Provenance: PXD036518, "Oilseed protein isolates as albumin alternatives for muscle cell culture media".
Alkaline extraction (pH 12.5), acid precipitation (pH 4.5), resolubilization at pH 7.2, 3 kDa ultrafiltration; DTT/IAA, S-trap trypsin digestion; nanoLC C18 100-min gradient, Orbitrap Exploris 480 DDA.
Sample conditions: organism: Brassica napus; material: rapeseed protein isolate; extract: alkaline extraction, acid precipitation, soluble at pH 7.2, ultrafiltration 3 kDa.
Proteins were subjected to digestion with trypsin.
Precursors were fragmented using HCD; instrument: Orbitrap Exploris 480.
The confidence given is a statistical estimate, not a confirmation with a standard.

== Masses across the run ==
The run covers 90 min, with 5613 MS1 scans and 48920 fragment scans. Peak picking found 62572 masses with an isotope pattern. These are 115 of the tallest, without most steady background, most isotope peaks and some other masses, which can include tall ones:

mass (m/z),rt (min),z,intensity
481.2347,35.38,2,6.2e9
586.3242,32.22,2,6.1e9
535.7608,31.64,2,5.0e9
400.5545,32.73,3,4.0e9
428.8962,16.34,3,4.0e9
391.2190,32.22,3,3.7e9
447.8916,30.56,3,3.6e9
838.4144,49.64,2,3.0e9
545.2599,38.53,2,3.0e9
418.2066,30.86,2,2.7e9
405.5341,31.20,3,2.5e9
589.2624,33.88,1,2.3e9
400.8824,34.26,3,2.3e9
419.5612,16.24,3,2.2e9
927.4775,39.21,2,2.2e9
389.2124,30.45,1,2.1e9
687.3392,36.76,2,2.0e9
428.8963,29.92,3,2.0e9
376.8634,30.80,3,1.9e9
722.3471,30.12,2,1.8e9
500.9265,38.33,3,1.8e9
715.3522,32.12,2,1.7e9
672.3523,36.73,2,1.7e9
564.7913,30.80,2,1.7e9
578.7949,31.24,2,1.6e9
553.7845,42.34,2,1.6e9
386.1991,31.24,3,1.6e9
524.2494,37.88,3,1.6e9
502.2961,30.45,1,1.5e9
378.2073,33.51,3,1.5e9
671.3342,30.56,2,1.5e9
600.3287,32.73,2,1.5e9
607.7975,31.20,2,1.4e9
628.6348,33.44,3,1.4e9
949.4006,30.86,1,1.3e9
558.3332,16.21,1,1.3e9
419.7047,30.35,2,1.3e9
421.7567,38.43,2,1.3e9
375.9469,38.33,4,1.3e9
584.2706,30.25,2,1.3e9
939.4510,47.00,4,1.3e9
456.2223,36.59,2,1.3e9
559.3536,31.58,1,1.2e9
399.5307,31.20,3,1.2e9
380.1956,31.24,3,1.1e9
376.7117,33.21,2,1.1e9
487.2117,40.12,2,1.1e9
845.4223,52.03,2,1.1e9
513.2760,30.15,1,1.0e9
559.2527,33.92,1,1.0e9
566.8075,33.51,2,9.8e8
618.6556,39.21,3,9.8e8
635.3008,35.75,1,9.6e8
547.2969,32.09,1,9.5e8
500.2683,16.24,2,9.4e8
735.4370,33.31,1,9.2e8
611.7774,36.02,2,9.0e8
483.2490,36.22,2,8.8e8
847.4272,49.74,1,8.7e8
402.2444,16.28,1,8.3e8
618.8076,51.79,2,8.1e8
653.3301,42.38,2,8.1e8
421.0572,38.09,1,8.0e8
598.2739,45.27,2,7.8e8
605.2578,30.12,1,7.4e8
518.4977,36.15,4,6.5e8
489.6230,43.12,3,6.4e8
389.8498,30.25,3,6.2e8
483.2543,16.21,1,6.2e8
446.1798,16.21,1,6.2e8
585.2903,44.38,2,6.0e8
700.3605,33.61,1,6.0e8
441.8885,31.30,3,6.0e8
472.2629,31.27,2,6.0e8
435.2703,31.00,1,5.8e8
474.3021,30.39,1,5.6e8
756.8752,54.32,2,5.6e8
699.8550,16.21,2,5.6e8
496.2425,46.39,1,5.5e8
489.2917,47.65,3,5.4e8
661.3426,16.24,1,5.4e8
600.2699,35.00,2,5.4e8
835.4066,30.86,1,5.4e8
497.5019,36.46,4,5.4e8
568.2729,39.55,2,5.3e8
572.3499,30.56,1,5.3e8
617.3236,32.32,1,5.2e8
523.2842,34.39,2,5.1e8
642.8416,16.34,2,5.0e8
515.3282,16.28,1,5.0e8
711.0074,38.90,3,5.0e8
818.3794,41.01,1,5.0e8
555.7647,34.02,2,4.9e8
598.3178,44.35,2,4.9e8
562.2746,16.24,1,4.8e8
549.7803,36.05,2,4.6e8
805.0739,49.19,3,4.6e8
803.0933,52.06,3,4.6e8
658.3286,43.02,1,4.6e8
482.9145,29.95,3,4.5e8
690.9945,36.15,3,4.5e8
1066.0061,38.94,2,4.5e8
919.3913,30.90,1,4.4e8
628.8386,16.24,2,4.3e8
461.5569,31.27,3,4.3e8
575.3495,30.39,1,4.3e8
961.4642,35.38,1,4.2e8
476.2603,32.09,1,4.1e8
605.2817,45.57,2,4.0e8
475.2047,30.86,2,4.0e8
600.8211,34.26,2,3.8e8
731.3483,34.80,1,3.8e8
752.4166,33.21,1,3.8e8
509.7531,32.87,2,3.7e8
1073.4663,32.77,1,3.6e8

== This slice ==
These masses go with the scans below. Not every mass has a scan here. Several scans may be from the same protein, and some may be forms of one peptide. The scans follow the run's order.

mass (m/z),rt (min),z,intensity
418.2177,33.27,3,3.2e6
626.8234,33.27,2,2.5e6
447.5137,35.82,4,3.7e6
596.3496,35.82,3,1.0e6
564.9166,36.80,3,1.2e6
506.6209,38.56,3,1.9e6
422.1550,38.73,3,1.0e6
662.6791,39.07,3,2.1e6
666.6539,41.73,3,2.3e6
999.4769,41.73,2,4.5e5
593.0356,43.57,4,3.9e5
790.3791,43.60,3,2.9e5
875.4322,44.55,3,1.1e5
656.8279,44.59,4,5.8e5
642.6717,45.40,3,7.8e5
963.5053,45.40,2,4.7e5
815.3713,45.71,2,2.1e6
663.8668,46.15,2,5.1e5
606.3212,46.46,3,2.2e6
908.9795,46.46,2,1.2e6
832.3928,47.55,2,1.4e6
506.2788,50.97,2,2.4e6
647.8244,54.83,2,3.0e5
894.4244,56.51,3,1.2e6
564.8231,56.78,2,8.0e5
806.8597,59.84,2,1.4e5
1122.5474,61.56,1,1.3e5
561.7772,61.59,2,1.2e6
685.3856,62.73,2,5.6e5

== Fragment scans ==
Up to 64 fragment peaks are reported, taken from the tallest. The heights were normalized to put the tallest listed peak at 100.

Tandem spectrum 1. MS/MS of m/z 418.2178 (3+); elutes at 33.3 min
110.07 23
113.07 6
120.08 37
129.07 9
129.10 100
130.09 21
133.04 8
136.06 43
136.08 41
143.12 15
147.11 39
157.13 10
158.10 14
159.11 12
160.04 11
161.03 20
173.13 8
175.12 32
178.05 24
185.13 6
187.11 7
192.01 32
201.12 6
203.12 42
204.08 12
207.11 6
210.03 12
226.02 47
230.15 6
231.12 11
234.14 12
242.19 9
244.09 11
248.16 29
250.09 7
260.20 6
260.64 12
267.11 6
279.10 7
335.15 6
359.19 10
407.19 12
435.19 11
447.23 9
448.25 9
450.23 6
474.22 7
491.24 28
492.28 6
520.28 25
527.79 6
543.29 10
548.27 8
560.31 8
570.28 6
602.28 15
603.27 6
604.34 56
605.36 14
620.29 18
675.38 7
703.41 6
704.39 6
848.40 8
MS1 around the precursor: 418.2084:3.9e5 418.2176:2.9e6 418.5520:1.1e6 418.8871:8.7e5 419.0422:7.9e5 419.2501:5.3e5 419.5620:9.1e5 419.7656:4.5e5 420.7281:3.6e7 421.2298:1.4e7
Identified fragments:
y1 +K 147.11
y2 +T 248.16
y4 +NE 491.24
y5 +E 620.29
y7 +DI 848.40
y9²⁺ +KY 570.28
b2 +IK 242.19
b4 +YD 520.28
b4²⁺ 260.64
y1-H2O 129.10
y1-NH3 130.09
y2-H2O 230.15
y3-H2O 359.19
y4-NH3 474.22
y5-H2O 602.28
a4 492.28
KYD internal 407.19
imm(Y) 136.08
Candidate peptides:
* IKYDIENETK, probability 99%
Protein: ATP synthase 24 kDa subunit, mitochondrial (HID58_036185, A0ABQ8C715)

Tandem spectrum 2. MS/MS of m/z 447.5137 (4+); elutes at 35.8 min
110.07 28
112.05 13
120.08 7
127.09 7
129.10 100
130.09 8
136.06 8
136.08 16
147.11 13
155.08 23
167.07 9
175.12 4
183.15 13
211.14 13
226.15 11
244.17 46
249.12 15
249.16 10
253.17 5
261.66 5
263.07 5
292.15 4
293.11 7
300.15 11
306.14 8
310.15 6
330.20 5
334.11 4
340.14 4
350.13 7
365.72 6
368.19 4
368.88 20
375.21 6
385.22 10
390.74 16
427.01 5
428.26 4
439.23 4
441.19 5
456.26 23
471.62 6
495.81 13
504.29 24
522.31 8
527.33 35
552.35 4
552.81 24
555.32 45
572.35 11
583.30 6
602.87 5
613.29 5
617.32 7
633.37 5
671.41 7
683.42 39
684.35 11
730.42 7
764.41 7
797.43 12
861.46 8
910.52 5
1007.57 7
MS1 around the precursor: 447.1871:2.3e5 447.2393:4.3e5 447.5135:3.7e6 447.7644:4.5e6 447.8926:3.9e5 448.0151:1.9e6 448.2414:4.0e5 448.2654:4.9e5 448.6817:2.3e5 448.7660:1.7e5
Identified fragments:
y1 +K 147.11
y2 +P 244.17
y3 +M 375.21
y5 +HA 583.30
y5²⁺ 292.15
y6 +T 684.35
y7 +I 797.43
y8 +L 910.52
y9 +P 1007.57
y9²⁺ 504.29
y10²⁺ +P 552.81
y10³⁺ 368.88
b3 +LRD 385.22
b4 +A 456.26
b5 +V 555.32
b6 +K 683.42
b7²⁺ +P 390.74
b9²⁺ +PL 495.81
b10²⁺ +I 552.35
b11²⁺ +T 602.87
b12²⁺ +H 671.41
b13³⁺ +A 471.62
y1-H2O 129.10
y1-NH3 130.09
y2-H2O 226.15
b2-NH3 253.17
b2-NH3²⁺ 127.09
b3-NH3 368.19
b4-NH3 439.23
a4 428.26
a5 527.33
PL-CO internal 183.15
PL internal 211.14
THA internal 310.15
HAM internal 340.14
THAM internal 441.19
PLITHA internal 633.37
imm(H) 110.07
Candidate peptides:
* LRDAVKPPLITHAMPK, probability 99%
Protein: hypothetical protein (DARMORV10_A06P33160.1, A0A816SIF7)

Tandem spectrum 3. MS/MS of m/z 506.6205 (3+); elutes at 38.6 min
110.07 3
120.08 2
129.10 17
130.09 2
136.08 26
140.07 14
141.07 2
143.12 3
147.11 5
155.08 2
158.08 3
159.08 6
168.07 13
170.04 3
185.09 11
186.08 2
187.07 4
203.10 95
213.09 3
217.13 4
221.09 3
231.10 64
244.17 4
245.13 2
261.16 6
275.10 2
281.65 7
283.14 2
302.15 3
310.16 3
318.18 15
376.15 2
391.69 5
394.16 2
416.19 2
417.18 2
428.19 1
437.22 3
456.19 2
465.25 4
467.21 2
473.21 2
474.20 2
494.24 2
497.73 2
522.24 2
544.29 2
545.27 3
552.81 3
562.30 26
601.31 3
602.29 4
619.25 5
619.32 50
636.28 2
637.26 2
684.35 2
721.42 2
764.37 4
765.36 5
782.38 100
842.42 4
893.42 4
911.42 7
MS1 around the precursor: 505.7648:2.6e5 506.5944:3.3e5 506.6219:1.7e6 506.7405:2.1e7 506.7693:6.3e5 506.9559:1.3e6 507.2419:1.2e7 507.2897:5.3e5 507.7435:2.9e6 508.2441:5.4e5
Compared with scan 2, the neutral mass is about 269.19 Da lighter. The peaks in common include that scan's y1, y2, y6 and y10²⁺. Moved by the same mass: that scan's b4 to 187.07 (b2 here).
Identified fragments:
y1 +K 147.11
y2 +P 244.17
y6 684.35
y10²⁺ 552.81
b2 +DA 187.07
b7 721.42
y1-H2O 129.10
y1-NH3 130.09
a2 159.08
imm(H) 110.07
Candidate peptides:
* DAVKPPLITHAMPK, probability 90%
Protein: hypothetical protein (DARMORV10_A06P33160.1, A0A816SIF7)
Likely also present: TEYGPFGNK, 2+, precursor 506.74. Ions: b2 231.10, y2 261.16, y3 318.18, b3 394.16, y4 465.25, y5 562.30, y6 619.32, y7 782.38, y8 911.42

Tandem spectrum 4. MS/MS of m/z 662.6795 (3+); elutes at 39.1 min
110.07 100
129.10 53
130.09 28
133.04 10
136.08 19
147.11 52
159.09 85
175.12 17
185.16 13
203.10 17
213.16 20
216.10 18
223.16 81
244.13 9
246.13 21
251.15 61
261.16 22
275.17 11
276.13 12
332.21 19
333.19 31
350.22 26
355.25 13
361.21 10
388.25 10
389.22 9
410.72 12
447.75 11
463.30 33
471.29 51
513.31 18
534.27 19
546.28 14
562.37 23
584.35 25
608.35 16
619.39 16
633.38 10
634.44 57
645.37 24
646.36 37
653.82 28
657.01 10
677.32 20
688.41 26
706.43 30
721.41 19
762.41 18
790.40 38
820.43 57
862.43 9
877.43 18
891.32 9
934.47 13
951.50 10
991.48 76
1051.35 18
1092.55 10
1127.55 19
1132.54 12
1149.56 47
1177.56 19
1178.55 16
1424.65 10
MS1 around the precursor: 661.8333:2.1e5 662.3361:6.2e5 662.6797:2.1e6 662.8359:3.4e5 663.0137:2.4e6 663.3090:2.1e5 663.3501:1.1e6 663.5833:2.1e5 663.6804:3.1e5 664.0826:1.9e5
Identified fragments:
y1 +K 147.11
y2 +N 261.16
y4 +PL 471.29
y5 +H 608.35
y7 +PD 820.43
y7²⁺ 410.72
y8 +N 934.47
y10 +GT 1092.55
y11 +G 1149.56
y14 +GSM 1424.65
y16³⁺ +LV 546.28
b2 +HI 251.15
b3 +V 350.22
b4 +L 463.30
b5 +V 562.37
b6 +G 619.39
b7 +S 706.43
b9²⁺ +MG 447.75
b10 +G 951.50
y1-H2O 129.10
y1-NH3 130.09
y2-NH3 244.13
y11-NH3 1132.54
b3-H2O 332.21
b7-H2O 688.41
a2 223.16
precursor-NH3³⁺ 657.01
IV-CO internal 185.16
IV internal 213.16
TN internal 216.10
imm(H) 110.07
Candidate peptides:
* HIVLVGSMGGTNPDHPLNK, probability 99%
Protein: RNB domain-containing protein (HID58_091998, A0ABQ7X042)

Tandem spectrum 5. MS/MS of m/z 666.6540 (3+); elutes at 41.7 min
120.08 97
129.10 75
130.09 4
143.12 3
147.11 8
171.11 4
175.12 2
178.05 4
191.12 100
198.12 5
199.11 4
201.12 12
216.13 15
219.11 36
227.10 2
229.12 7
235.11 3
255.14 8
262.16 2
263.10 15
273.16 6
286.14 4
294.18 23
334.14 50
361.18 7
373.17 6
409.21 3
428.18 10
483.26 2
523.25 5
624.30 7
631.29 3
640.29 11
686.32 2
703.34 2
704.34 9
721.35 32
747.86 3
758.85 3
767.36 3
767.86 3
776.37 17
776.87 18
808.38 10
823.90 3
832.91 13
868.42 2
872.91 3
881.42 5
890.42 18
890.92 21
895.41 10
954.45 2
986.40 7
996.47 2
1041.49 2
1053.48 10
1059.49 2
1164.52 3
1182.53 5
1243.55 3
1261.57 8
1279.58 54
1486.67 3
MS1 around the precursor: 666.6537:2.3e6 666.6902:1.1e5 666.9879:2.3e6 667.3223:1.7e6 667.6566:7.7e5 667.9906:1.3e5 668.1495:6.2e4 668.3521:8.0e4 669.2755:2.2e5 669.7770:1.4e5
Identified fragments:
y1 +K 147.11
y2 +F 294.18
y3 +D 409.21
y4 +N 523.25
y5 +T 624.30
y6 +P 721.35
y6²⁺ 361.18
y7 +S 808.38
y8 +S 895.41
y9 +T 996.47
y10 +G 1053.48
y11 +E 1182.53
y12 +P 1279.58
y12²⁺ 640.29
y13²⁺ +K 704.34
y14²⁺ +S 747.86
y15²⁺ +G 776.37
y16²⁺ +L 832.91
y17²⁺ +D 890.42
b2 +AF 219.11
b3 +D 334.14
y1-H2O 129.10
y1-NH3 130.09
y6-H2O 703.34
y11-H2O 1164.52
y12-H2O 1261.57
y12-H2O²⁺ 631.29
y15-H2O²⁺ 767.36
y16-H2O²⁺ 823.90
y17-H2O²⁺ 881.42
a2 191.12
LG-CO internal 143.12
LG internal 171.11
SK-H2O internal 198.12
PT internal 199.11
DL-CO internal 201.12
SK internal 216.13
PE internal 227.10
DL internal 229.12
FD-CO internal 235.11
GSK-H2O internal 255.14
FD internal 263.10
GSK internal 273.16
DLG internal 286.14
DLGS internal 373.17
PTND internal 428.18
imm(F) 120.08
y15-H2O²⁺ 13C 767.86
y15²⁺ 13C 776.87
y17²⁺ 13C 890.92
Candidate peptides:
* AFDLGSKPEGTSSPTNDFK, probability 99%
Protein: RNB domain-containing protein (HID58_091998, A0ABQ7X042)

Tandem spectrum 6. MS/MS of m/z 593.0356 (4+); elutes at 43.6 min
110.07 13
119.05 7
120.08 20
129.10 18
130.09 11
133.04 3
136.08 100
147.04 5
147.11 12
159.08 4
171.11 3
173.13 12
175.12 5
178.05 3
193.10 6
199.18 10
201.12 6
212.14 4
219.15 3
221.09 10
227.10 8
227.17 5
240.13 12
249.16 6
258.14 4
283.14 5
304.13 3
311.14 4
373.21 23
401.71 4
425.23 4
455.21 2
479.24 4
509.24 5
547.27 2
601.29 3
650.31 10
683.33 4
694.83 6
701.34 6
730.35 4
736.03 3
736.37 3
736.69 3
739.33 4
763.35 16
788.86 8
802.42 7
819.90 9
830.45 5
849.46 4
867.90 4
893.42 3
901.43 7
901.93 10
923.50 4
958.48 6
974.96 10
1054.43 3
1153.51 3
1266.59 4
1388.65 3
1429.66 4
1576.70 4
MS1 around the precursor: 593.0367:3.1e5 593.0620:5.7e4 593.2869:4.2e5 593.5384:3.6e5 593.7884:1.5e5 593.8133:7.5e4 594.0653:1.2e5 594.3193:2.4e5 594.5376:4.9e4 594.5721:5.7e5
Identified fragments:
y1 +K 147.11
y3 +PE 373.21
y11 1388.65
y11²⁺ 694.83
y12²⁺ +H 763.35
y12³⁺ 509.24
y13²⁺ +L 819.90
y14²⁺ +Y 901.43
y14³⁺ 601.29
y15²⁺ +F 974.96
y15³⁺ 650.31
y16³⁺ +V 683.33
y18³⁺ +GT 736.03
b2 +YG 221.09
y1-H2O 129.10
y1-NH3 130.09
y2-H2O 258.14
b3-H2O 304.13
a2 193.10
GT internal 159.08
TV-CO internal 173.13
TV internal 201.12
PE internal 227.10
FY-CO internal 283.14
FY internal 311.14
EVPE internal 455.21
imm(H) 110.07
imm(F) 120.08
imm(C(cam)) 133.04
imm(Y) 136.08
y14²⁺ 13C 901.93
Candidate peptides:
* YGTVFYLHC(cam)NLERDEVPEK, probability 99%
Protein: hypothetical protein (DARMORV10_A06P33160.1, A0A816SIF7)

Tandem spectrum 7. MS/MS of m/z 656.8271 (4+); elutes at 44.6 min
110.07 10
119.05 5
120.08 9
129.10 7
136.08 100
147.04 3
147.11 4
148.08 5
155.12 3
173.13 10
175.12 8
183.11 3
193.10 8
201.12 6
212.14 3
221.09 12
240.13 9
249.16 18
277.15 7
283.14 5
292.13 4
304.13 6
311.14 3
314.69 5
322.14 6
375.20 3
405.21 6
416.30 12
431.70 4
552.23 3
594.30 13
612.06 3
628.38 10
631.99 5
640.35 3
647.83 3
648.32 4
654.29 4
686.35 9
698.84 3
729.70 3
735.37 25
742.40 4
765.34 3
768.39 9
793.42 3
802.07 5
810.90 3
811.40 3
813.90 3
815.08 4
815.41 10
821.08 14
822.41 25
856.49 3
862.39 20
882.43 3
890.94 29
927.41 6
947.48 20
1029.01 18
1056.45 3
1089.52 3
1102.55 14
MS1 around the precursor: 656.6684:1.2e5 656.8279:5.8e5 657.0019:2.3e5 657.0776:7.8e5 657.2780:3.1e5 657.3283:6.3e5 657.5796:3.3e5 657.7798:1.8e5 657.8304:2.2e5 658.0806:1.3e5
Identified fragments:
y1 +R 175.12
y3 +KL 416.30
y5 +PD 628.38
y5²⁺ 314.69
y7 +EV 856.49
y12²⁺ 742.40
y13²⁺ +C(cam) 822.41
y14²⁺ +H 890.94
y14³⁺ 594.30
y15²⁺ +L 947.48
y15³⁺ 631.99
y16²⁺ +Y 1029.01
y16³⁺ 686.35
y17²⁺ +F 1102.55
y17³⁺ 735.37
y18³⁺ +V 768.39
y19³⁺ +T 802.07
y20³⁺ +G 821.08
b2 +YG 221.09
b3 +T 322.14
y13-NH3²⁺ 813.90
y14-NH3²⁺ 882.43
b3-H2O 304.13
a2 193.10
TV-CO internal 173.13
TV-H2O internal 183.11
TV internal 201.12
YL-CO internal 249.16
YL internal 277.15
FY-CO internal 283.14
FY internal 311.14
GTVF internal 405.21
imm(H) 110.07
imm(F) 120.08
imm(Y) 136.08
Candidate peptides:
* YGTVFYLHC(cam)NLERDEVPDKLR, probability 99%
Protein: a variant or close relative of hypothetical protein (DARMORV10_A06P33160.1, A0A816SIF7)

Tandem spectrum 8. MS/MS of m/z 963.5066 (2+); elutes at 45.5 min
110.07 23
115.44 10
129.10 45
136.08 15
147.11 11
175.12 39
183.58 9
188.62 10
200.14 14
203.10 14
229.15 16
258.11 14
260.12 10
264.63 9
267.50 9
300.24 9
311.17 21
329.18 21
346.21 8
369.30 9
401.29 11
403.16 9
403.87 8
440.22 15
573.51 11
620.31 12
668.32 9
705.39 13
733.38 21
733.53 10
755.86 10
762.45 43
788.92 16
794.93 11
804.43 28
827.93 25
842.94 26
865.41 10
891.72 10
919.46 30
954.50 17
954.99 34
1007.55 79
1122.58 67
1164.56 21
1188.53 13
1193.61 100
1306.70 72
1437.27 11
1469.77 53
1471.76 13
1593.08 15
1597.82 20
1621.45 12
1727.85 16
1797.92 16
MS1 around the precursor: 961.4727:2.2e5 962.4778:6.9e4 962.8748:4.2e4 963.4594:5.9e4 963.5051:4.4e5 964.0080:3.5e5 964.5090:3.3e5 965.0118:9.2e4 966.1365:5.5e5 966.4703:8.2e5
Identified fragments:
y1 +R 175.12
y3 +II 401.29
y6 +PYT 762.45
y9 +SGT 1007.55
y10 +D 1122.58
y11 +A 1193.61
y12 +L 1306.70
y13 +Y 1469.77
y14 +Q 1597.82
y16 +AE 1797.92
b2 +KA 200.14
b3 +E 329.18
b5 +QY 620.31
b6 +L 733.38
b7 +A 804.43
b8 +D 919.46
b11 +SGT 1164.56
b3-H2O 311.17
b4-NH3 440.22
a6 705.39
precursor-H2O²⁺ 954.50
precursor-NH3²⁺ 954.99
EQ internal 258.11
imm(Y) 136.08
Candidate peptides:
* KAEQYLADSGTPYTIIR, probability 99%
Protein: RNB domain-containing protein (HID58_091998, A0ABQ7X042)

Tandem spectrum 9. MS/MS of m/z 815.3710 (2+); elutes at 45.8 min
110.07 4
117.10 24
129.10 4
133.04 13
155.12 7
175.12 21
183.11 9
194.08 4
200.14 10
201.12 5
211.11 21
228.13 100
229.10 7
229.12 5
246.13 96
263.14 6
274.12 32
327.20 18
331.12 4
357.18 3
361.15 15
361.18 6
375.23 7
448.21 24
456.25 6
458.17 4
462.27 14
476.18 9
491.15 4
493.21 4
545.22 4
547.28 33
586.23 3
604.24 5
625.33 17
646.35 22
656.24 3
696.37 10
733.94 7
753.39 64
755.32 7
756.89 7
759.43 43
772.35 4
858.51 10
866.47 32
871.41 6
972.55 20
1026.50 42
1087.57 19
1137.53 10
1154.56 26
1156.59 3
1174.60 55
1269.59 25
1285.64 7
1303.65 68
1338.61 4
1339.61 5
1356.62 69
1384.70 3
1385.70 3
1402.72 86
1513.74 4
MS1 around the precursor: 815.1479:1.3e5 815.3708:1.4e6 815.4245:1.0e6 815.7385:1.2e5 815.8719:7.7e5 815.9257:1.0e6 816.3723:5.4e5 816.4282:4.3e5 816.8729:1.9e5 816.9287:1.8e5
Identified fragments:
y1 +R 175.12
y3 +SI 375.23
y4 +S 462.27
y5 +Y 625.33
y6 +A 696.37
y7 +G 753.39
y8 +L 866.47
y9 +C(cam) 1026.50
y10 +Q 1154.56
y11 +D 1269.59
y12 +S 1356.62
b2 +C(cam)L 274.12
b3 +S 361.15
b4 +D 476.18
b5 +Q 604.24
y10-NH3 1137.53
y12-H2O 1338.61
b4-H2O 458.17
b5-H2O 586.23
a1 133.04
a2 246.13
LS-H2O internal 183.11
LS internal 201.12
SDQ internal 331.12
SDQC(cam) internal 491.15
y12-H2O 13C 1339.61
Candidate peptides:
* C(cam)LSDQC(cam)LGAYSSIR, probability 99%
Protein: hypothetical protein (DARMORV10_A06P33160.1, A0A816SIF7)
Likely also present: VQVESDNVLVVSGER, 2+, precursor 815.42. Ions: b2 228.13, b3 327.20, y3 361.18, y4 448.21, b4 456.25, y5 547.28, y6 646.35, y7 759.43, b7 772.35, y8 858.51, b8 871.41, y9 972.55, y10 1087.57, y11 1174.60, y12 1303.65, y13 1402.72

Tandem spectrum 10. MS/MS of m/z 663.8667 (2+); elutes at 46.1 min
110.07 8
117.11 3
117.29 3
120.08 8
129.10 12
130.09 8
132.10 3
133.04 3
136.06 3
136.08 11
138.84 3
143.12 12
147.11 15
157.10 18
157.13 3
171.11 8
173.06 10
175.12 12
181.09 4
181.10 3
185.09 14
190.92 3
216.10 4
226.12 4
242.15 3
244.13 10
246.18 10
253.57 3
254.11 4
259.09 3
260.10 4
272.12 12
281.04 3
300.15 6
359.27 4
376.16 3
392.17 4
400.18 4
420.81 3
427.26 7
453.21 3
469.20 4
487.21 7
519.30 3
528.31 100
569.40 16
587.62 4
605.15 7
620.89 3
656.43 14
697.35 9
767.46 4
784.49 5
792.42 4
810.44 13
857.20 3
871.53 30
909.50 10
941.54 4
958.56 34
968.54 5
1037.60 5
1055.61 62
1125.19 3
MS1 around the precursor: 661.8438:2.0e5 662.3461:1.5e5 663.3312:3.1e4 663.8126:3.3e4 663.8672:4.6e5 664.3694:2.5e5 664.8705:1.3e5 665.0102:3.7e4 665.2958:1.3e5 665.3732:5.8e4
Identified fragments:
y1 +K 147.11
y2 +V 246.18
y3 +L 359.27
y5 +PL 569.40
y6 +S 656.43
y7 +Q 784.49
y8 +S 871.53
y9 +S 958.56
y10 +P 1055.61
y10²⁺ 528.31
b2 +DG 173.06
b3 +V 272.12
y1-H2O 129.10
y1-NH3 130.09
y7-NH3 767.46
y8-H2O²⁺ 427.26
y10-H2O 1037.60
y10-H2O²⁺ 519.30
b3-H2O 254.11
a3 244.13
GV internal 157.10
PS internal 185.09
SQ internal 216.10
PSSQ internal 400.18
PSSQS internal 487.21
Candidate peptides:
* DGVPSSQSPLLVK, probability 99%
Protein: hypothetical protein (DARMORV10_A06P33160.1, A0A816SIF7)

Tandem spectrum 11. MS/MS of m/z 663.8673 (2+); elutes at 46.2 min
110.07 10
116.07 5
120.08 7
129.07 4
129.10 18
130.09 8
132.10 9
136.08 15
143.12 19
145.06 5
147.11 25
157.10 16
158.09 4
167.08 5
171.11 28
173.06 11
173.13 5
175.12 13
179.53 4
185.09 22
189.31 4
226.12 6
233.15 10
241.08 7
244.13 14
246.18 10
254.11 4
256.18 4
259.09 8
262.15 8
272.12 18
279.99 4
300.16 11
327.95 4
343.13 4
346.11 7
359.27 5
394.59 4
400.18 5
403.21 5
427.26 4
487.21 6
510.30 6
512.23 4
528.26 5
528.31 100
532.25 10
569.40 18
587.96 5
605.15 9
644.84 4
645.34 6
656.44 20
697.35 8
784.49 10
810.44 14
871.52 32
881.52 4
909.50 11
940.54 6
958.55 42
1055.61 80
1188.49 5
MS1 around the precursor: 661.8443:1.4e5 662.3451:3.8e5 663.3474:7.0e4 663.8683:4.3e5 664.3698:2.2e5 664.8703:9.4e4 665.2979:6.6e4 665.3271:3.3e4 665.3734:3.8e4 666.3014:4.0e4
Same precursor as scan 10 and at about the same time. Recurring here: that scan's y3, y5, y6, y7, y8, y9, y10 and y10²⁺.
Identified fragments:
y1 +K 147.11
y2 +V 246.18
y3 +L 359.27
y5 +PL 569.40
y6 +S 656.44
y7 +Q 784.49
y8 +S 871.52
y9 +S 958.55
y10 +P 1055.61
y10²⁺ 528.31
b2 +DG 173.06
b3 +V 272.12
y1-H2O 129.10
y1-NH3 130.09
y8-H2O²⁺ 427.26
y9-H2O 940.54
b3-H2O 254.11
a2 145.06
a3 244.13
GV internal 157.10
PS-H2O internal 167.08
PS internal 185.09
PSSQ internal 400.18
PSSQS internal 487.21
Candidate peptides:
* DGVPSSQSPLLVK, probability 99%
Protein: hypothetical protein (DARMORV10_A06P33160.1, A0A816SIF7)

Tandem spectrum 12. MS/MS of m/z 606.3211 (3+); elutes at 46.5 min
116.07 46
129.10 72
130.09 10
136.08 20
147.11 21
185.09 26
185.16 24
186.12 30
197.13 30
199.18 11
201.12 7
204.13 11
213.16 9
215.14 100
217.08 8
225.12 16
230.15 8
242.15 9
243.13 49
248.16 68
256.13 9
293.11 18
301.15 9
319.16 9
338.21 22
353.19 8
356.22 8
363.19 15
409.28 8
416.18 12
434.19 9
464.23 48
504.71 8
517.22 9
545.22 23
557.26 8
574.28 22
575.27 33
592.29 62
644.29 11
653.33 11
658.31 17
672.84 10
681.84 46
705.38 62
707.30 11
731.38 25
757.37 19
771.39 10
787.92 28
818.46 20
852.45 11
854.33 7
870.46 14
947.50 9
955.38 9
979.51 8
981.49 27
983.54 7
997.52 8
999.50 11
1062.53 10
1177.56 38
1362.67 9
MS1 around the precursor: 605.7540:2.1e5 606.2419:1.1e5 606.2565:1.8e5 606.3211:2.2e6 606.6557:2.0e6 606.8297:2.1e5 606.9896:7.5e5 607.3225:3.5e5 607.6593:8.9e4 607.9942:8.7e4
Identified fragments:
y1 +K 147.11
y2 +T 248.16
y3 +D 363.19
y4 +T 464.23
y5 +Q 592.29
y6 +L 705.38
y6²⁺ 353.19
y7 +L 818.46
y8 +E 947.50
y9 +D 1062.53
y10 +D 1177.56
y11²⁺ +K 653.33
y12 +G 1362.67
y12²⁺ 681.84
y13²⁺ +V 731.38
y14²⁺ +L 787.92
b2 +EL 243.13
b3 +L 356.22
b8 870.46
b9 +E 999.50
y1-H2O 129.10
y1-NH3 130.09
y2-H2O 230.15
y2-NH3²⁺ 116.07
y5-H2O 574.28
y5-NH3 575.27
y12-H2O²⁺ 672.84
b2-H2O 225.12
b3-H2O 338.21
b8-H2O 852.45
b9-H2O 981.49
a2 215.14
LV-CO internal 185.16
GK internal 186.12
LV internal 213.16
TD internal 217.08
LQ internal 242.15
GKD internal 301.15
GKDD internal 416.18
Candidate peptides:
* ELLVGKDDELLQTDTK, probability 99%
Protein: RNB domain-containing protein (HID58_091998, A0ABQ7X042)

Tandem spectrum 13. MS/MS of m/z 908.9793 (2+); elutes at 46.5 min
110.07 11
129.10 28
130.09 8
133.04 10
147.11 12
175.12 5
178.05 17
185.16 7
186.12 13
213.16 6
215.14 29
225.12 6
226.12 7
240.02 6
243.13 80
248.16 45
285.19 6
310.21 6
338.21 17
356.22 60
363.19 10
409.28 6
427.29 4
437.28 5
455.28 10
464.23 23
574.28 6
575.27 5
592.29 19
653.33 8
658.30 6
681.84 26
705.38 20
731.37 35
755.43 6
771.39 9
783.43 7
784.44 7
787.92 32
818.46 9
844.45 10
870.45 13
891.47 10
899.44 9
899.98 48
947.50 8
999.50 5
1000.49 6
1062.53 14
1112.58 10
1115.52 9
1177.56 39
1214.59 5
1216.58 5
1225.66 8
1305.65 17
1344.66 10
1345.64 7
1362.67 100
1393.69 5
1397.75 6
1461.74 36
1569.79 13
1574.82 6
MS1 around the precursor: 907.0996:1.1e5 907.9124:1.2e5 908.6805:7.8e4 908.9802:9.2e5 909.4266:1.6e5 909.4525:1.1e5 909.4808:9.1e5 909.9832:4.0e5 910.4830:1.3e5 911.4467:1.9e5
Same neutral mass as scan 12, at another charge and at about the same time. Recurring here: scan 12's y8, y9, y10, y11²⁺, y12, y12²⁺, y13²⁺ and y14²⁺.
Identified fragments:
y1 +K 147.11
y2 +T 248.16
y3 +D 363.19
y4 +T 464.23
y5 +Q 592.29
y6 +L 705.38
y7 +L 818.46
y8 +E 947.50
y9 +D 1062.53
y10 +D 1177.56
y11 +K 1305.65
y11²⁺ 653.33
y12 +G 1362.67
y12²⁺ 681.84
y13 +V 1461.74
y13²⁺ 731.37
y14 +L 1574.82
y14²⁺ 787.92
b2 +EL 243.13
b3 +L 356.22
b4 +V 455.28
b7 +GKD 755.43
b8 +D 870.45
b9 +E 999.50
b10 +L 1112.58
b11 +L 1225.66
b14 +QTD 1569.79
y1-H2O 129.10
y1-NH3 130.09
y5-H2O 574.28
y5-NH3 575.27
y12-H2O 1344.66
y12-NH3 1345.64
b2-H2O 225.12
b3-H2O 338.21
b4-H2O 437.28
a2 215.14
a4 427.29
precursor-H2O²⁺ 899.98
LV-CO internal 185.16
GK internal 186.12
LV internal 213.16
VGK internal 285.19
Candidate peptides:
* ELLVGKDDELLQTDTK, probability 99%
Protein: RNB domain-containing protein (HID58_091998, A0ABQ7X042)

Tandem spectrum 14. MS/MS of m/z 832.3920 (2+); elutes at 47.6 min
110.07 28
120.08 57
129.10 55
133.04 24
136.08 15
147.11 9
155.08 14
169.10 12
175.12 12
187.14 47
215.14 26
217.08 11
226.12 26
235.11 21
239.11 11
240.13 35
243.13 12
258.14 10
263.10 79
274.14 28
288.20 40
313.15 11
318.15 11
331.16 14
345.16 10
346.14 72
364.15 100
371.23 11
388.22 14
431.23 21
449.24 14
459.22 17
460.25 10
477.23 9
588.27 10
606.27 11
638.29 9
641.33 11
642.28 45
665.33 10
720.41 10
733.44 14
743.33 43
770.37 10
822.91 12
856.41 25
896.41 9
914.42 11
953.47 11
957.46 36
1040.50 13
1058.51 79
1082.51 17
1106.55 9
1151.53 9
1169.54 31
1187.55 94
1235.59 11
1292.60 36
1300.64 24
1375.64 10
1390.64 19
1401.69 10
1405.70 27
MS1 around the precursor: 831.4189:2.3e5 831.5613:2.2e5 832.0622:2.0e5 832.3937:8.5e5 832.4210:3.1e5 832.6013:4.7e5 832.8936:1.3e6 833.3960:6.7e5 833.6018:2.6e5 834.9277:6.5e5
Identified fragments:
y1 +R 175.12
y2 +I 288.20
y4 +GD 460.25
y6 +FI 720.41
y11 1235.59
y12 +G 1292.60
y13 +I 1405.70
y12-NH3²⁺ 638.29
imm(F) 120.08
Candidate peptides:
* EEIGGEDDVFIGDIR, probability 90%
Protein: RNB domain-containing protein (HID58_091998, A0ABQ7X042)

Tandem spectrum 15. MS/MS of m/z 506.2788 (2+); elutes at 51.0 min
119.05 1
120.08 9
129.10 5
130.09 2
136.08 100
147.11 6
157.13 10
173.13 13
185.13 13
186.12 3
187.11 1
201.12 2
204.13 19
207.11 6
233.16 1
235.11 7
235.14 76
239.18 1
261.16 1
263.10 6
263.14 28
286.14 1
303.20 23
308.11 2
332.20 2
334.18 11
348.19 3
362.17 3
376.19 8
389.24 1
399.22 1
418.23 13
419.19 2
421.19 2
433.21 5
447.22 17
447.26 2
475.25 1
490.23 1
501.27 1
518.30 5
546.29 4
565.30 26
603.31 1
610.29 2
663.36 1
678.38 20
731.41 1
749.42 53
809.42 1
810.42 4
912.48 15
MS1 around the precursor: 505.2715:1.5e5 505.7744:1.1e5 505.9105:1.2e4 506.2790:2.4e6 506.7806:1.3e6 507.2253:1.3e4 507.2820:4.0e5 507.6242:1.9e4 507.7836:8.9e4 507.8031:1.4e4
Identified fragments:
y1 +K 147.11
y2 +G 204.13
y3 +V 303.20
y4 +D 418.23
y5 +F 565.30
y6 +I 678.38
y7 +A 749.42
y8 +Y 912.48
b2 +VY 263.14
b3 +A 334.18
b4 +I 447.26
y1-H2O 129.10
y1-NH3 130.09
y2-H2O 186.12
y2-NH3 187.11
y7-H2O 731.41
a2 235.14
AI-CO internal 157.13
AI internal 185.13
YA-CO internal 207.11
IF-CO internal 233.16
YA internal 235.11
IF internal 261.16
FD internal 263.10
AIF internal 332.20
YAI internal 348.19
FDV internal 362.17
IFD internal 376.19
FDVG internal 419.19
AIFD internal 447.22
IFDV internal 475.25
imm(F) 120.08
imm(Y) 136.08
Candidate peptides:
* VYAIFDVGK, probability 99%
Protein: hypothetical protein (DARMORV10_A06P33160.1, A0A816SIF7)

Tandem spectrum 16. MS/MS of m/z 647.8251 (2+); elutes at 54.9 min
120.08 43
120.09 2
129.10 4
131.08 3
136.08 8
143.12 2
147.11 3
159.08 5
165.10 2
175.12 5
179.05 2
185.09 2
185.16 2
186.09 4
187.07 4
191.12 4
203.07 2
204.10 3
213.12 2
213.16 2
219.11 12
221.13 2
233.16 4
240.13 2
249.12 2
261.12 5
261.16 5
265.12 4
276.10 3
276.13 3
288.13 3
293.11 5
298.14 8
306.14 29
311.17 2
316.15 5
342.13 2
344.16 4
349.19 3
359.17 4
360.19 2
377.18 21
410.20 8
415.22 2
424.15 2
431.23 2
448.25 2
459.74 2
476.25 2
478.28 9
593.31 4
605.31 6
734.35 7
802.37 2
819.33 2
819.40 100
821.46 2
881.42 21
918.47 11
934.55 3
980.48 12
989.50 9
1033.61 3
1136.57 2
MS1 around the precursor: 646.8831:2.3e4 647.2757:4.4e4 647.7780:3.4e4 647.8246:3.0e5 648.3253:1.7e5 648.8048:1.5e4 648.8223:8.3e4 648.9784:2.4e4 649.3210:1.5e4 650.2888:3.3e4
Identified fragments:
y1 +R 175.12
y4 +VFG 478.28
y5 +D 593.31
y7 +PE 819.40
y7²⁺ 410.20
y8 +V 918.47
y8²⁺ 459.74
y9 +A 989.50
y10 +F 1136.57
b2 +SA 159.08
b3 +F 306.14
b4 +A 377.18
b5 +V 476.25
y7-NH3 802.37
b3-H2O 288.13
b4-H2O 359.17
a2 131.08
a4 349.19
a5 448.25
AF-CO internal 191.12
AF internal 219.11
PED internal 342.13
imm(F) 120.08
Candidate peptides:
* SAFAVPEDVFGR, probability 99%
Protein: a variant or close relative of hypothetical protein (DARMORV10_A06P33160.1, A0A816SIF7)

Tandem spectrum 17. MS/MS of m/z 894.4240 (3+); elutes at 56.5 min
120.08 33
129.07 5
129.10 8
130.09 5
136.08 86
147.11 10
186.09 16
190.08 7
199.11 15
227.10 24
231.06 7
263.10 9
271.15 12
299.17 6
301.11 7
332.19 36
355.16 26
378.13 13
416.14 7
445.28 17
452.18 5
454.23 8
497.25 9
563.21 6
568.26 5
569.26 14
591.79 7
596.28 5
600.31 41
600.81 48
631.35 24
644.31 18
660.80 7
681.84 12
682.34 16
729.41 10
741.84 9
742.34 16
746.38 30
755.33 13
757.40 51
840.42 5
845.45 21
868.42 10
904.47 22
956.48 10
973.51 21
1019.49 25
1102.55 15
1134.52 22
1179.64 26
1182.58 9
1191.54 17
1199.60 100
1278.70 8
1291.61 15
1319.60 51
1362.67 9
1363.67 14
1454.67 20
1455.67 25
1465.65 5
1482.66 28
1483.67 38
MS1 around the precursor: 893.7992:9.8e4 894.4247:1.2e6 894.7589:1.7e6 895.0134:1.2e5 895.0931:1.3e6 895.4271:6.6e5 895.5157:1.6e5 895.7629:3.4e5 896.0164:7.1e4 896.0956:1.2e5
Identified fragments:
y1 +K 147.11
y3 +GQ 332.19
y4 +I 445.28
y5 +W 631.35
y6 +D 746.38
y7 +V 845.45
y8 +Q 973.51
y9 +E 1102.55
y10 +P 1199.60
y10²⁺ 600.31
y11 +Y 1362.67
y11²⁺ 681.84
b3 +GGR 271.15
b5 +PE 497.25
b6 +F 644.31
b7 +I 757.40
b8 +F 904.47
b9 +D 1019.49
b10 +D 1134.52
b11 +G 1191.54
b12 +Q 1319.60
b13 +Y 1482.66
b13²⁺ 741.84
y1-H2O 129.10
y1-NH3 130.09
y8-NH3 956.48
y10-NH3 1182.58
y10-NH3²⁺ 591.79
a12 1291.61
a13 1454.67
GQ internal 186.09
PE-CO internal 199.11
PE internal 227.10
DD internal 231.06
FD internal 263.10
IGQ internal 299.17
DGQ internal 301.11
PEQ internal 355.16
FDD internal 378.13
DDGQ internal 416.14
PEQV internal 454.23
PEQVD internal 569.26
PEQVDW internal 755.33
imm(F) 120.08
imm(Y) 136.08
y10²⁺ 13C 600.81
y11²⁺ 13C 682.34
b13²⁺ 13C 742.34
y11 13C 1363.67
a13 13C 1455.67
b13 13C 1483.67
Candidate peptides:
* GGRPEFIFDDGQYPEQVDWIGQK, probability 99%
Protein: RNB domain-containing protein (HID58_091998, A0ABQ7X042)

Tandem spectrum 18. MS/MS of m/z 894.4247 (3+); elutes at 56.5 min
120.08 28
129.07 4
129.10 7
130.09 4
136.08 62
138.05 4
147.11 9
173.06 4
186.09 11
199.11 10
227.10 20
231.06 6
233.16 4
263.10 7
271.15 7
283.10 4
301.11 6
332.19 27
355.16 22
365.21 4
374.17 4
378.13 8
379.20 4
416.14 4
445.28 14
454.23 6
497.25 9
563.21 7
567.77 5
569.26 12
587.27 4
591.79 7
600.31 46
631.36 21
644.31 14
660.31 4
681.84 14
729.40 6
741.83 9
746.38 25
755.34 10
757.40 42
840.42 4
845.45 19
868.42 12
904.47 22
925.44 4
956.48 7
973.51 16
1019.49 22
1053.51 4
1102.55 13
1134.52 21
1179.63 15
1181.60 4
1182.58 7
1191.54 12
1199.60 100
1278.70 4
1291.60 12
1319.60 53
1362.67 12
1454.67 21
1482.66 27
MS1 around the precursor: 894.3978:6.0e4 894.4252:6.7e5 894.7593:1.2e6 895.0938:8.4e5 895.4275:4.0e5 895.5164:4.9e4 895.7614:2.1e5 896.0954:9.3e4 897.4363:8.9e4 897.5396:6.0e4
The same precursor as scan 17 and at about the same time. The peaks in common include scan 17's y6, y7, y8, y9, y10, y10²⁺, y11 and y11²⁺.
Identified fragments:
y1 +K 147.11
y3 +GQ 332.19
y4 +I 445.28
y5 +W 631.36
y6 +D 746.38
y7 +V 845.45
y8 +Q 973.51
y9 +E 1102.55
y10 +P 1199.60
y10²⁺ 600.31
y11 +Y 1362.67
y11²⁺ 681.84
b3 +GGR 271.15
b5 +PE 497.25
b6 +F 644.31
b7 +I 757.40
b7²⁺ 379.20
b8 +F 904.47
b9 +D 1019.49
b10 +D 1134.52
b10²⁺ 567.77
b11 +G 1191.54
b12 +Q 1319.60
b12²⁺ 660.31
b13 +Y 1482.66
b13²⁺ 741.83
y1-H2O 129.10
y1-NH3 130.09
y8-NH3 956.48
y10-H2O 1181.60
y10-NH3 1182.58
y10-NH3²⁺ 591.79
b11-H2O²⁺ 587.27
a7 729.40
a12 1291.60
a13 1454.67
DG internal 173.06
GQ internal 186.09
PE-CO internal 199.11
PE internal 227.10
DD internal 231.06
FD internal 263.10
DGQ internal 301.11
PEQ internal 355.16
PEF internal 374.17
FDD internal 378.13
DDGQ internal 416.14
PEQV internal 454.23
PEQVD internal 569.26
PEQVDW internal 755.34
imm(F) 120.08
imm(Y) 136.08
Candidate peptides:
* GGRPEFIFDDGQYPEQVDWIGQK, probability 99%
Protein: RNB domain-containing protein (HID58_091998, A0ABQ7X042)

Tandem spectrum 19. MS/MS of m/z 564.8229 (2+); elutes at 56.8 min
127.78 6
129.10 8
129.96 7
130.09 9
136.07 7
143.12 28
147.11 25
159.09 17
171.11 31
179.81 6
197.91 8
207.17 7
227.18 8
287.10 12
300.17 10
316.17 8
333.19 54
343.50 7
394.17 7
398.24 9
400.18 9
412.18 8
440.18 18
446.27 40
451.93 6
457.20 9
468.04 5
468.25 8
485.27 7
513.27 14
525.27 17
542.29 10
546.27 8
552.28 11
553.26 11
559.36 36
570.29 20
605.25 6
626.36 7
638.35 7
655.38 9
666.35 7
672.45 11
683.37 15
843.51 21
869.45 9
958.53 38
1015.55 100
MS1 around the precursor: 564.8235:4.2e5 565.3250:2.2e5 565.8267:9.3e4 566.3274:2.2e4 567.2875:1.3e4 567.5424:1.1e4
Identified fragments:
y1 +K 147.11
y2 +W 333.19
y3 +I 446.27
y4 +L 559.36
y5 +I 672.45
y7 +GN 843.51
y8 +N(deam) 958.53
y9 +G 1015.55
b2 +LG 171.11
b5 +N(deam)GN 457.20
b6 +I 570.29
b7 +L 683.37
y1-H2O 129.10
y1-NH3 130.09
y2-NH3 316.17
b5-NH3 440.18
b6-H2O 552.28
b6-NH3 553.26
a2 143.12
a6 542.29
a7 655.38
IL internal 227.18
N(deam)GN internal 287.10
IW internal 300.17
N(deam)GNI internal 400.18
imm(W) 159.09
Candidate peptides:
* LGN(deam)GNILIWK, probability 99%
Protein: RNB domain-containing protein (HID58_091998, A0ABQ7X042)

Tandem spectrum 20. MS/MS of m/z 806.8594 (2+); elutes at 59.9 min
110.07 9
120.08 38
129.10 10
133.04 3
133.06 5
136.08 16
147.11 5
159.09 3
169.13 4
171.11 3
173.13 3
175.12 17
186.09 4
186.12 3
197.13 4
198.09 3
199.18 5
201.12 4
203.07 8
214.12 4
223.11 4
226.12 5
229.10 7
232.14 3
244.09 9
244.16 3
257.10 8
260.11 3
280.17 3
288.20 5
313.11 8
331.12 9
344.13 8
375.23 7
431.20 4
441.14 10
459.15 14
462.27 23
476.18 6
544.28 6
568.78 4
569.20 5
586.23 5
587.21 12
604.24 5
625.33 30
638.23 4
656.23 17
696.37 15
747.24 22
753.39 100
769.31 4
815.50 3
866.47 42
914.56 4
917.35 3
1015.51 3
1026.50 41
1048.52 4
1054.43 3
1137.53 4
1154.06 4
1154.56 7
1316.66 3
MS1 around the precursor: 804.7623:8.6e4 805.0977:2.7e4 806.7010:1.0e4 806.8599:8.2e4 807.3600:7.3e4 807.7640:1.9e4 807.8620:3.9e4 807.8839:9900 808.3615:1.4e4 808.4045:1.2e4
Relative to scan 9, this peptide measures about 17.02 Da lighter. Shared peaks include that scan's y3, y4, y5, y6, y7, y8, y9 and y10. Moved by the same mass: that scan's b2 to 257.10, b3 to 344.13, b4 to 459.15, b5 to 587.21.
Identified fragments:
y1 +R 175.12
y2 +I 288.20
y3 +S 375.23
y4 +S 462.27
y5 +Y 625.33
y6 +A 696.37
y7 +G 753.39
y8 +L 866.47
y9 +C(cam) 1026.50
y10 +Q 1154.56
b2 +C(pyrocam)L 257.10
b3 +S 344.13
b4 +D 459.15
b5 +Q 587.21
b6 +C(cam) 747.24
b8 +LG 917.35
y10-NH3 1137.53
y10-H2O²⁺ 568.78
b4-H2O 441.14
b5-H2O 569.20
a2 229.10
LG internal 171.11
LS-CO internal 173.13
LS internal 201.12
SD internal 203.07
DQ internal 244.09
SDQ-H2O internal 313.11
SDQ internal 331.12
imm(C(cam)) 133.04
imm(Y) 136.08
Candidate peptides:
* C(pyrocam)LSDQC(cam)LGAYSSIR, probability 75%
Protein: hypothetical protein (DARMORV10_A06P33160.1, A0A816SIF7), if the peptide is right

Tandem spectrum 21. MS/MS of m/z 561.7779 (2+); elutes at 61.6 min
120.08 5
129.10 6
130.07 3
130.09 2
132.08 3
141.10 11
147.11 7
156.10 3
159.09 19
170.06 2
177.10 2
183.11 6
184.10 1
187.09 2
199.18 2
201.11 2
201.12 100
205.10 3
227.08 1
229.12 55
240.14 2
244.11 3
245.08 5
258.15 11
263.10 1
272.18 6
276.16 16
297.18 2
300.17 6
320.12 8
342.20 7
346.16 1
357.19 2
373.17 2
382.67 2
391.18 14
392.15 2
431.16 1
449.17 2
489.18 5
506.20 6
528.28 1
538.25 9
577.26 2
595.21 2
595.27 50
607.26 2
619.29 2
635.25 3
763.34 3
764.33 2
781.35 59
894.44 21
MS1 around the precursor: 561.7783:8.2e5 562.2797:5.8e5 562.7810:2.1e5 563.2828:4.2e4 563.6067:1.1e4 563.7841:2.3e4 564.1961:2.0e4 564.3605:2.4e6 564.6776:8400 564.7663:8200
Identified fragments:
y1 +K 147.11
y2 +E 276.16
y3 +D 391.18
y4 +F 538.25
y5 +G 595.27
y6 +W 781.35
y7 +L 894.44
b2 +DL 229.12
b3 +L 342.20
b4 +W 528.28
y1-H2O 129.10
y1-NH3 130.09
y2-H2O 258.15
y3-H2O 373.17
y5-H2O 577.26
y6-H2O 763.34
y6-NH3 764.33
y6-NH3²⁺ 382.67
a2 201.12
GF-CO internal 177.10
GF internal 205.10
WG internal 244.11
DE internal 245.08
FD internal 263.10
LW-CO internal 272.18
LW internal 300.17
GFD internal 320.12
LWG internal 357.19
FDE internal 392.15
GFDE internal 449.17
WGFD internal 506.20
imm(F) 120.08
imm(W) 159.09
Candidate peptides:
* DLLWGFDEK, probability 99%
Protein: hypothetical protein (DARMORV10_A06P33160.1, A0A816SIF7)

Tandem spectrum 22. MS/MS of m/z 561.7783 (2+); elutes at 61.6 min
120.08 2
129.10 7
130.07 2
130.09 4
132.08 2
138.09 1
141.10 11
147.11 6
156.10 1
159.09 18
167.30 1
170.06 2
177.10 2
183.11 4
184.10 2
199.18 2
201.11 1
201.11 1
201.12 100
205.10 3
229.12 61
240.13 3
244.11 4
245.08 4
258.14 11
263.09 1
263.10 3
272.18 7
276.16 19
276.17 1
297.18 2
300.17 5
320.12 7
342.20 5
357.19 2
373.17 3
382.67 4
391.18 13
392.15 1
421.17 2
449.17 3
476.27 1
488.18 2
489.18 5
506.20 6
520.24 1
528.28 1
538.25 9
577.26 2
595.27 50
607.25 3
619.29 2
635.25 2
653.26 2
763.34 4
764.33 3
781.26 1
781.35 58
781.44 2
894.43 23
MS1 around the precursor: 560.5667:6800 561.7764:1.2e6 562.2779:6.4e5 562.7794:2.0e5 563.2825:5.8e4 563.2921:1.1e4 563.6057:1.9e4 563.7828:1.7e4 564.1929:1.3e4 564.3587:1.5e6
Same precursor as scan 21 and at about the same time. Recurring here: scan 21's b4, y1, y2, y3, y4, y5, y6 and y7.
Identified fragments:
y1 +K 147.11
y2 +E 276.16
y3 +D 391.18
y4 +F 538.25
y5 +G 595.27
y6 +W 781.35
y7 +L 894.43
b2 +DL 229.12
b3 +L 342.20
b4 +W 528.28
y1-H2O 129.10
y1-NH3 130.09
y2-H2O 258.14
y3-H2O 373.17
y4-H2O 520.24
y5-H2O 577.26
y6-H2O 763.34
y6-NH3 764.33
y6-NH3²⁺ 382.67
a2 201.12
GF-CO internal 177.10
GF internal 205.10
WG internal 244.11
DE internal 245.08
FD internal 263.10
LW-CO internal 272.18
LW internal 300.17
GFD internal 320.12
LWG internal 357.19
FDE internal 392.15
GFDE internal 449.17
WGFD internal 506.20
imm(F) 120.08
imm(W) 159.09
Candidate peptides:
* DLLWGFDEK, probability 99%
Protein: hypothetical protein (DARMORV10_A06P33160.1, A0A816SIF7)

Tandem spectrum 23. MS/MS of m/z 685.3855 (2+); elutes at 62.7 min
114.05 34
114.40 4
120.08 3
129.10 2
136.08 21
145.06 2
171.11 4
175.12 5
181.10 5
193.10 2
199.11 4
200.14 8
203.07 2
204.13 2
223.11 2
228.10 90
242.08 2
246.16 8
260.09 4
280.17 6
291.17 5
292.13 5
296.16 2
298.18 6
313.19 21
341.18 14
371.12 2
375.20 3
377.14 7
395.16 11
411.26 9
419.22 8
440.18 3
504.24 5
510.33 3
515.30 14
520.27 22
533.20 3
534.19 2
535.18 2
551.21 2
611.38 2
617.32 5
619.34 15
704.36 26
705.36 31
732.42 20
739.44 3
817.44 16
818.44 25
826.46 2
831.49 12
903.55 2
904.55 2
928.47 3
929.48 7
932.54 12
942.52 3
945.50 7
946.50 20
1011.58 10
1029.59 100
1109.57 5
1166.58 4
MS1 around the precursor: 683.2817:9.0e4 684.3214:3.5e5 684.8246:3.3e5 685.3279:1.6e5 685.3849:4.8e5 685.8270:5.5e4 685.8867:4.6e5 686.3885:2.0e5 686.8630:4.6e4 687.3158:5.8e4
Identified fragments:
y2 +GK 204.13
y3 +S 291.17
y5 +GA 419.22
y6 +T 520.27
y7 +V 619.34
y8 +L 732.42
y9 +V 831.49
y10 +T 932.54
y11 +P 1029.59
y11²⁺ 515.30
b1 +(ac)-A 114.05
b2 +N 228.10
b3 +L 341.18
y1-H2O 129.10
y11-H2O 1011.58
a3 313.19
SG internal 145.06
PT-CO internal 171.11
PT-H2O internal 181.10
PT internal 199.11
PTV-H2O internal 280.17
PTV internal 298.18
LPTV internal 411.26
PTVLV internal 510.33
PTVLVT internal 611.38
Candidate peptides:
* (ac)-ANLPTVLVTGASGK, probability 99%
Protein: RNB domain-containing protein (HID58_091998, A0ABQ7X042)

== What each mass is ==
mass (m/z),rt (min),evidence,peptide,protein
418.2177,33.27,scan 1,IKYDIENETK,"ATP synthase 24 kDa subunit, mitochondrial (A0ABQ8C715)"
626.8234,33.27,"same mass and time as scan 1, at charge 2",IKYDIENETK,"ATP synthase 24 kDa subunit, mitochondrial (A0ABQ8C715)"
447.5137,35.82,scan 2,LRDAVKPPLITHAMPK,hypothetical protein (A0A816SIF7)
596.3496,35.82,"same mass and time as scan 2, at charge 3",LRDAVKPPLITHAMPK,hypothetical protein (A0A816SIF7)
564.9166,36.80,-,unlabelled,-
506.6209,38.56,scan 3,DAVKPPLITHAMPK,hypothetical protein (A0A816SIF7)
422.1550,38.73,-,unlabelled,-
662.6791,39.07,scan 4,HIVLVGSMGGTNPDHPLNK,RNB domain-containing protein (A0ABQ7X042)
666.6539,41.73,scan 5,AFDLGSKPEGTSSPTNDFK,RNB domain-containing protein (A0ABQ7X042)
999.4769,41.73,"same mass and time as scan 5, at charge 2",AFDLGSKPEGTSSPTNDFK,RNB domain-containing protein (A0ABQ7X042)
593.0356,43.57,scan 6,YGTVFYLHC(cam)NLERDEVPEK,hypothetical protein (A0A816SIF7)
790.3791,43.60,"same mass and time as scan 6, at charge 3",YGTVFYLHC(cam)NLERDEVPEK,hypothetical protein (A0A816SIF7)
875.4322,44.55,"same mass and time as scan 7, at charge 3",YGTVFYLHC(cam)NLERDEVPDKLR,a variant or close relative of hypothetical protein (A0A816SIF7)
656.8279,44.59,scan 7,YGTVFYLHC(cam)NLERDEVPDKLR,a variant or close relative of hypothetical protein (A0A816SIF7)
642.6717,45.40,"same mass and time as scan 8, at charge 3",KAEQYLADSGTPYTIIR,RNB domain-containing protein (A0ABQ7X042)
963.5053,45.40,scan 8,KAEQYLADSGTPYTIIR,RNB domain-containing protein (A0ABQ7X042)
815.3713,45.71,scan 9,C(cam)LSDQC(cam)LGAYSSIR,hypothetical protein (A0A816SIF7)
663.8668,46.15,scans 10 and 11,DGVPSSQSPLLVK,hypothetical protein (A0A816SIF7)
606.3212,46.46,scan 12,ELLVGKDDELLQTDTK,RNB domain-containing protein (A0ABQ7X042)
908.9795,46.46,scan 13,ELLVGKDDELLQTDTK,RNB domain-containing protein (A0ABQ7X042)
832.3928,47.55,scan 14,EEIGGEDDVFIGDIR,RNB domain-containing protein (A0ABQ7X042)
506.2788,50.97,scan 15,VYAIFDVGK,hypothetical protein (A0A816SIF7)
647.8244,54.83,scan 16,SAFAVPEDVFGR,a variant or close relative of hypothetical protein (A0A816SIF7)
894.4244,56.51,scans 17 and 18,GGRPEFIFDDGQYPEQVDWIGQK,RNB domain-containing protein (A0ABQ7X042)
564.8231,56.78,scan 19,LGN(deam)GNILIWK,RNB domain-containing protein (A0ABQ7X042)
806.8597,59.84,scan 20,C(pyrocam)LSDQC(cam)LGAYSSIR (uncertain),"hypothetical protein (A0A816SIF7), if the peptide is right"
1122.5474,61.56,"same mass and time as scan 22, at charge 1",DLLWGFDEK,hypothetical protein (A0A816SIF7)
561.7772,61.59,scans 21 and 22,DLLWGFDEK,hypothetical protein (A0A816SIF7)
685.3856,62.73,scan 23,(ac)-ANLPTVLVTGASGK,RNB domain-containing protein (A0ABQ7X042)

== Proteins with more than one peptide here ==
- Scans 2, 3, 6, 7, 9, 10, 11, 15, 16, 21 and 22: 9 peptides of hypothetical protein (DARMORV10_A06P33160.1, A0A816SIF7) or of its close relatives. Scan 20 may belong here too.
- Scans 4, 5, 8, 12, 13, 14, 17, 18, 19 and 23: 8 peptides of RNB domain-containing protein (HID58_091998, A0ABQ7X042). These scans cover residues 9-22, 51-65, 99-121, 134-162, 164-180, 193-208 and 232-250 of its 1066 residues.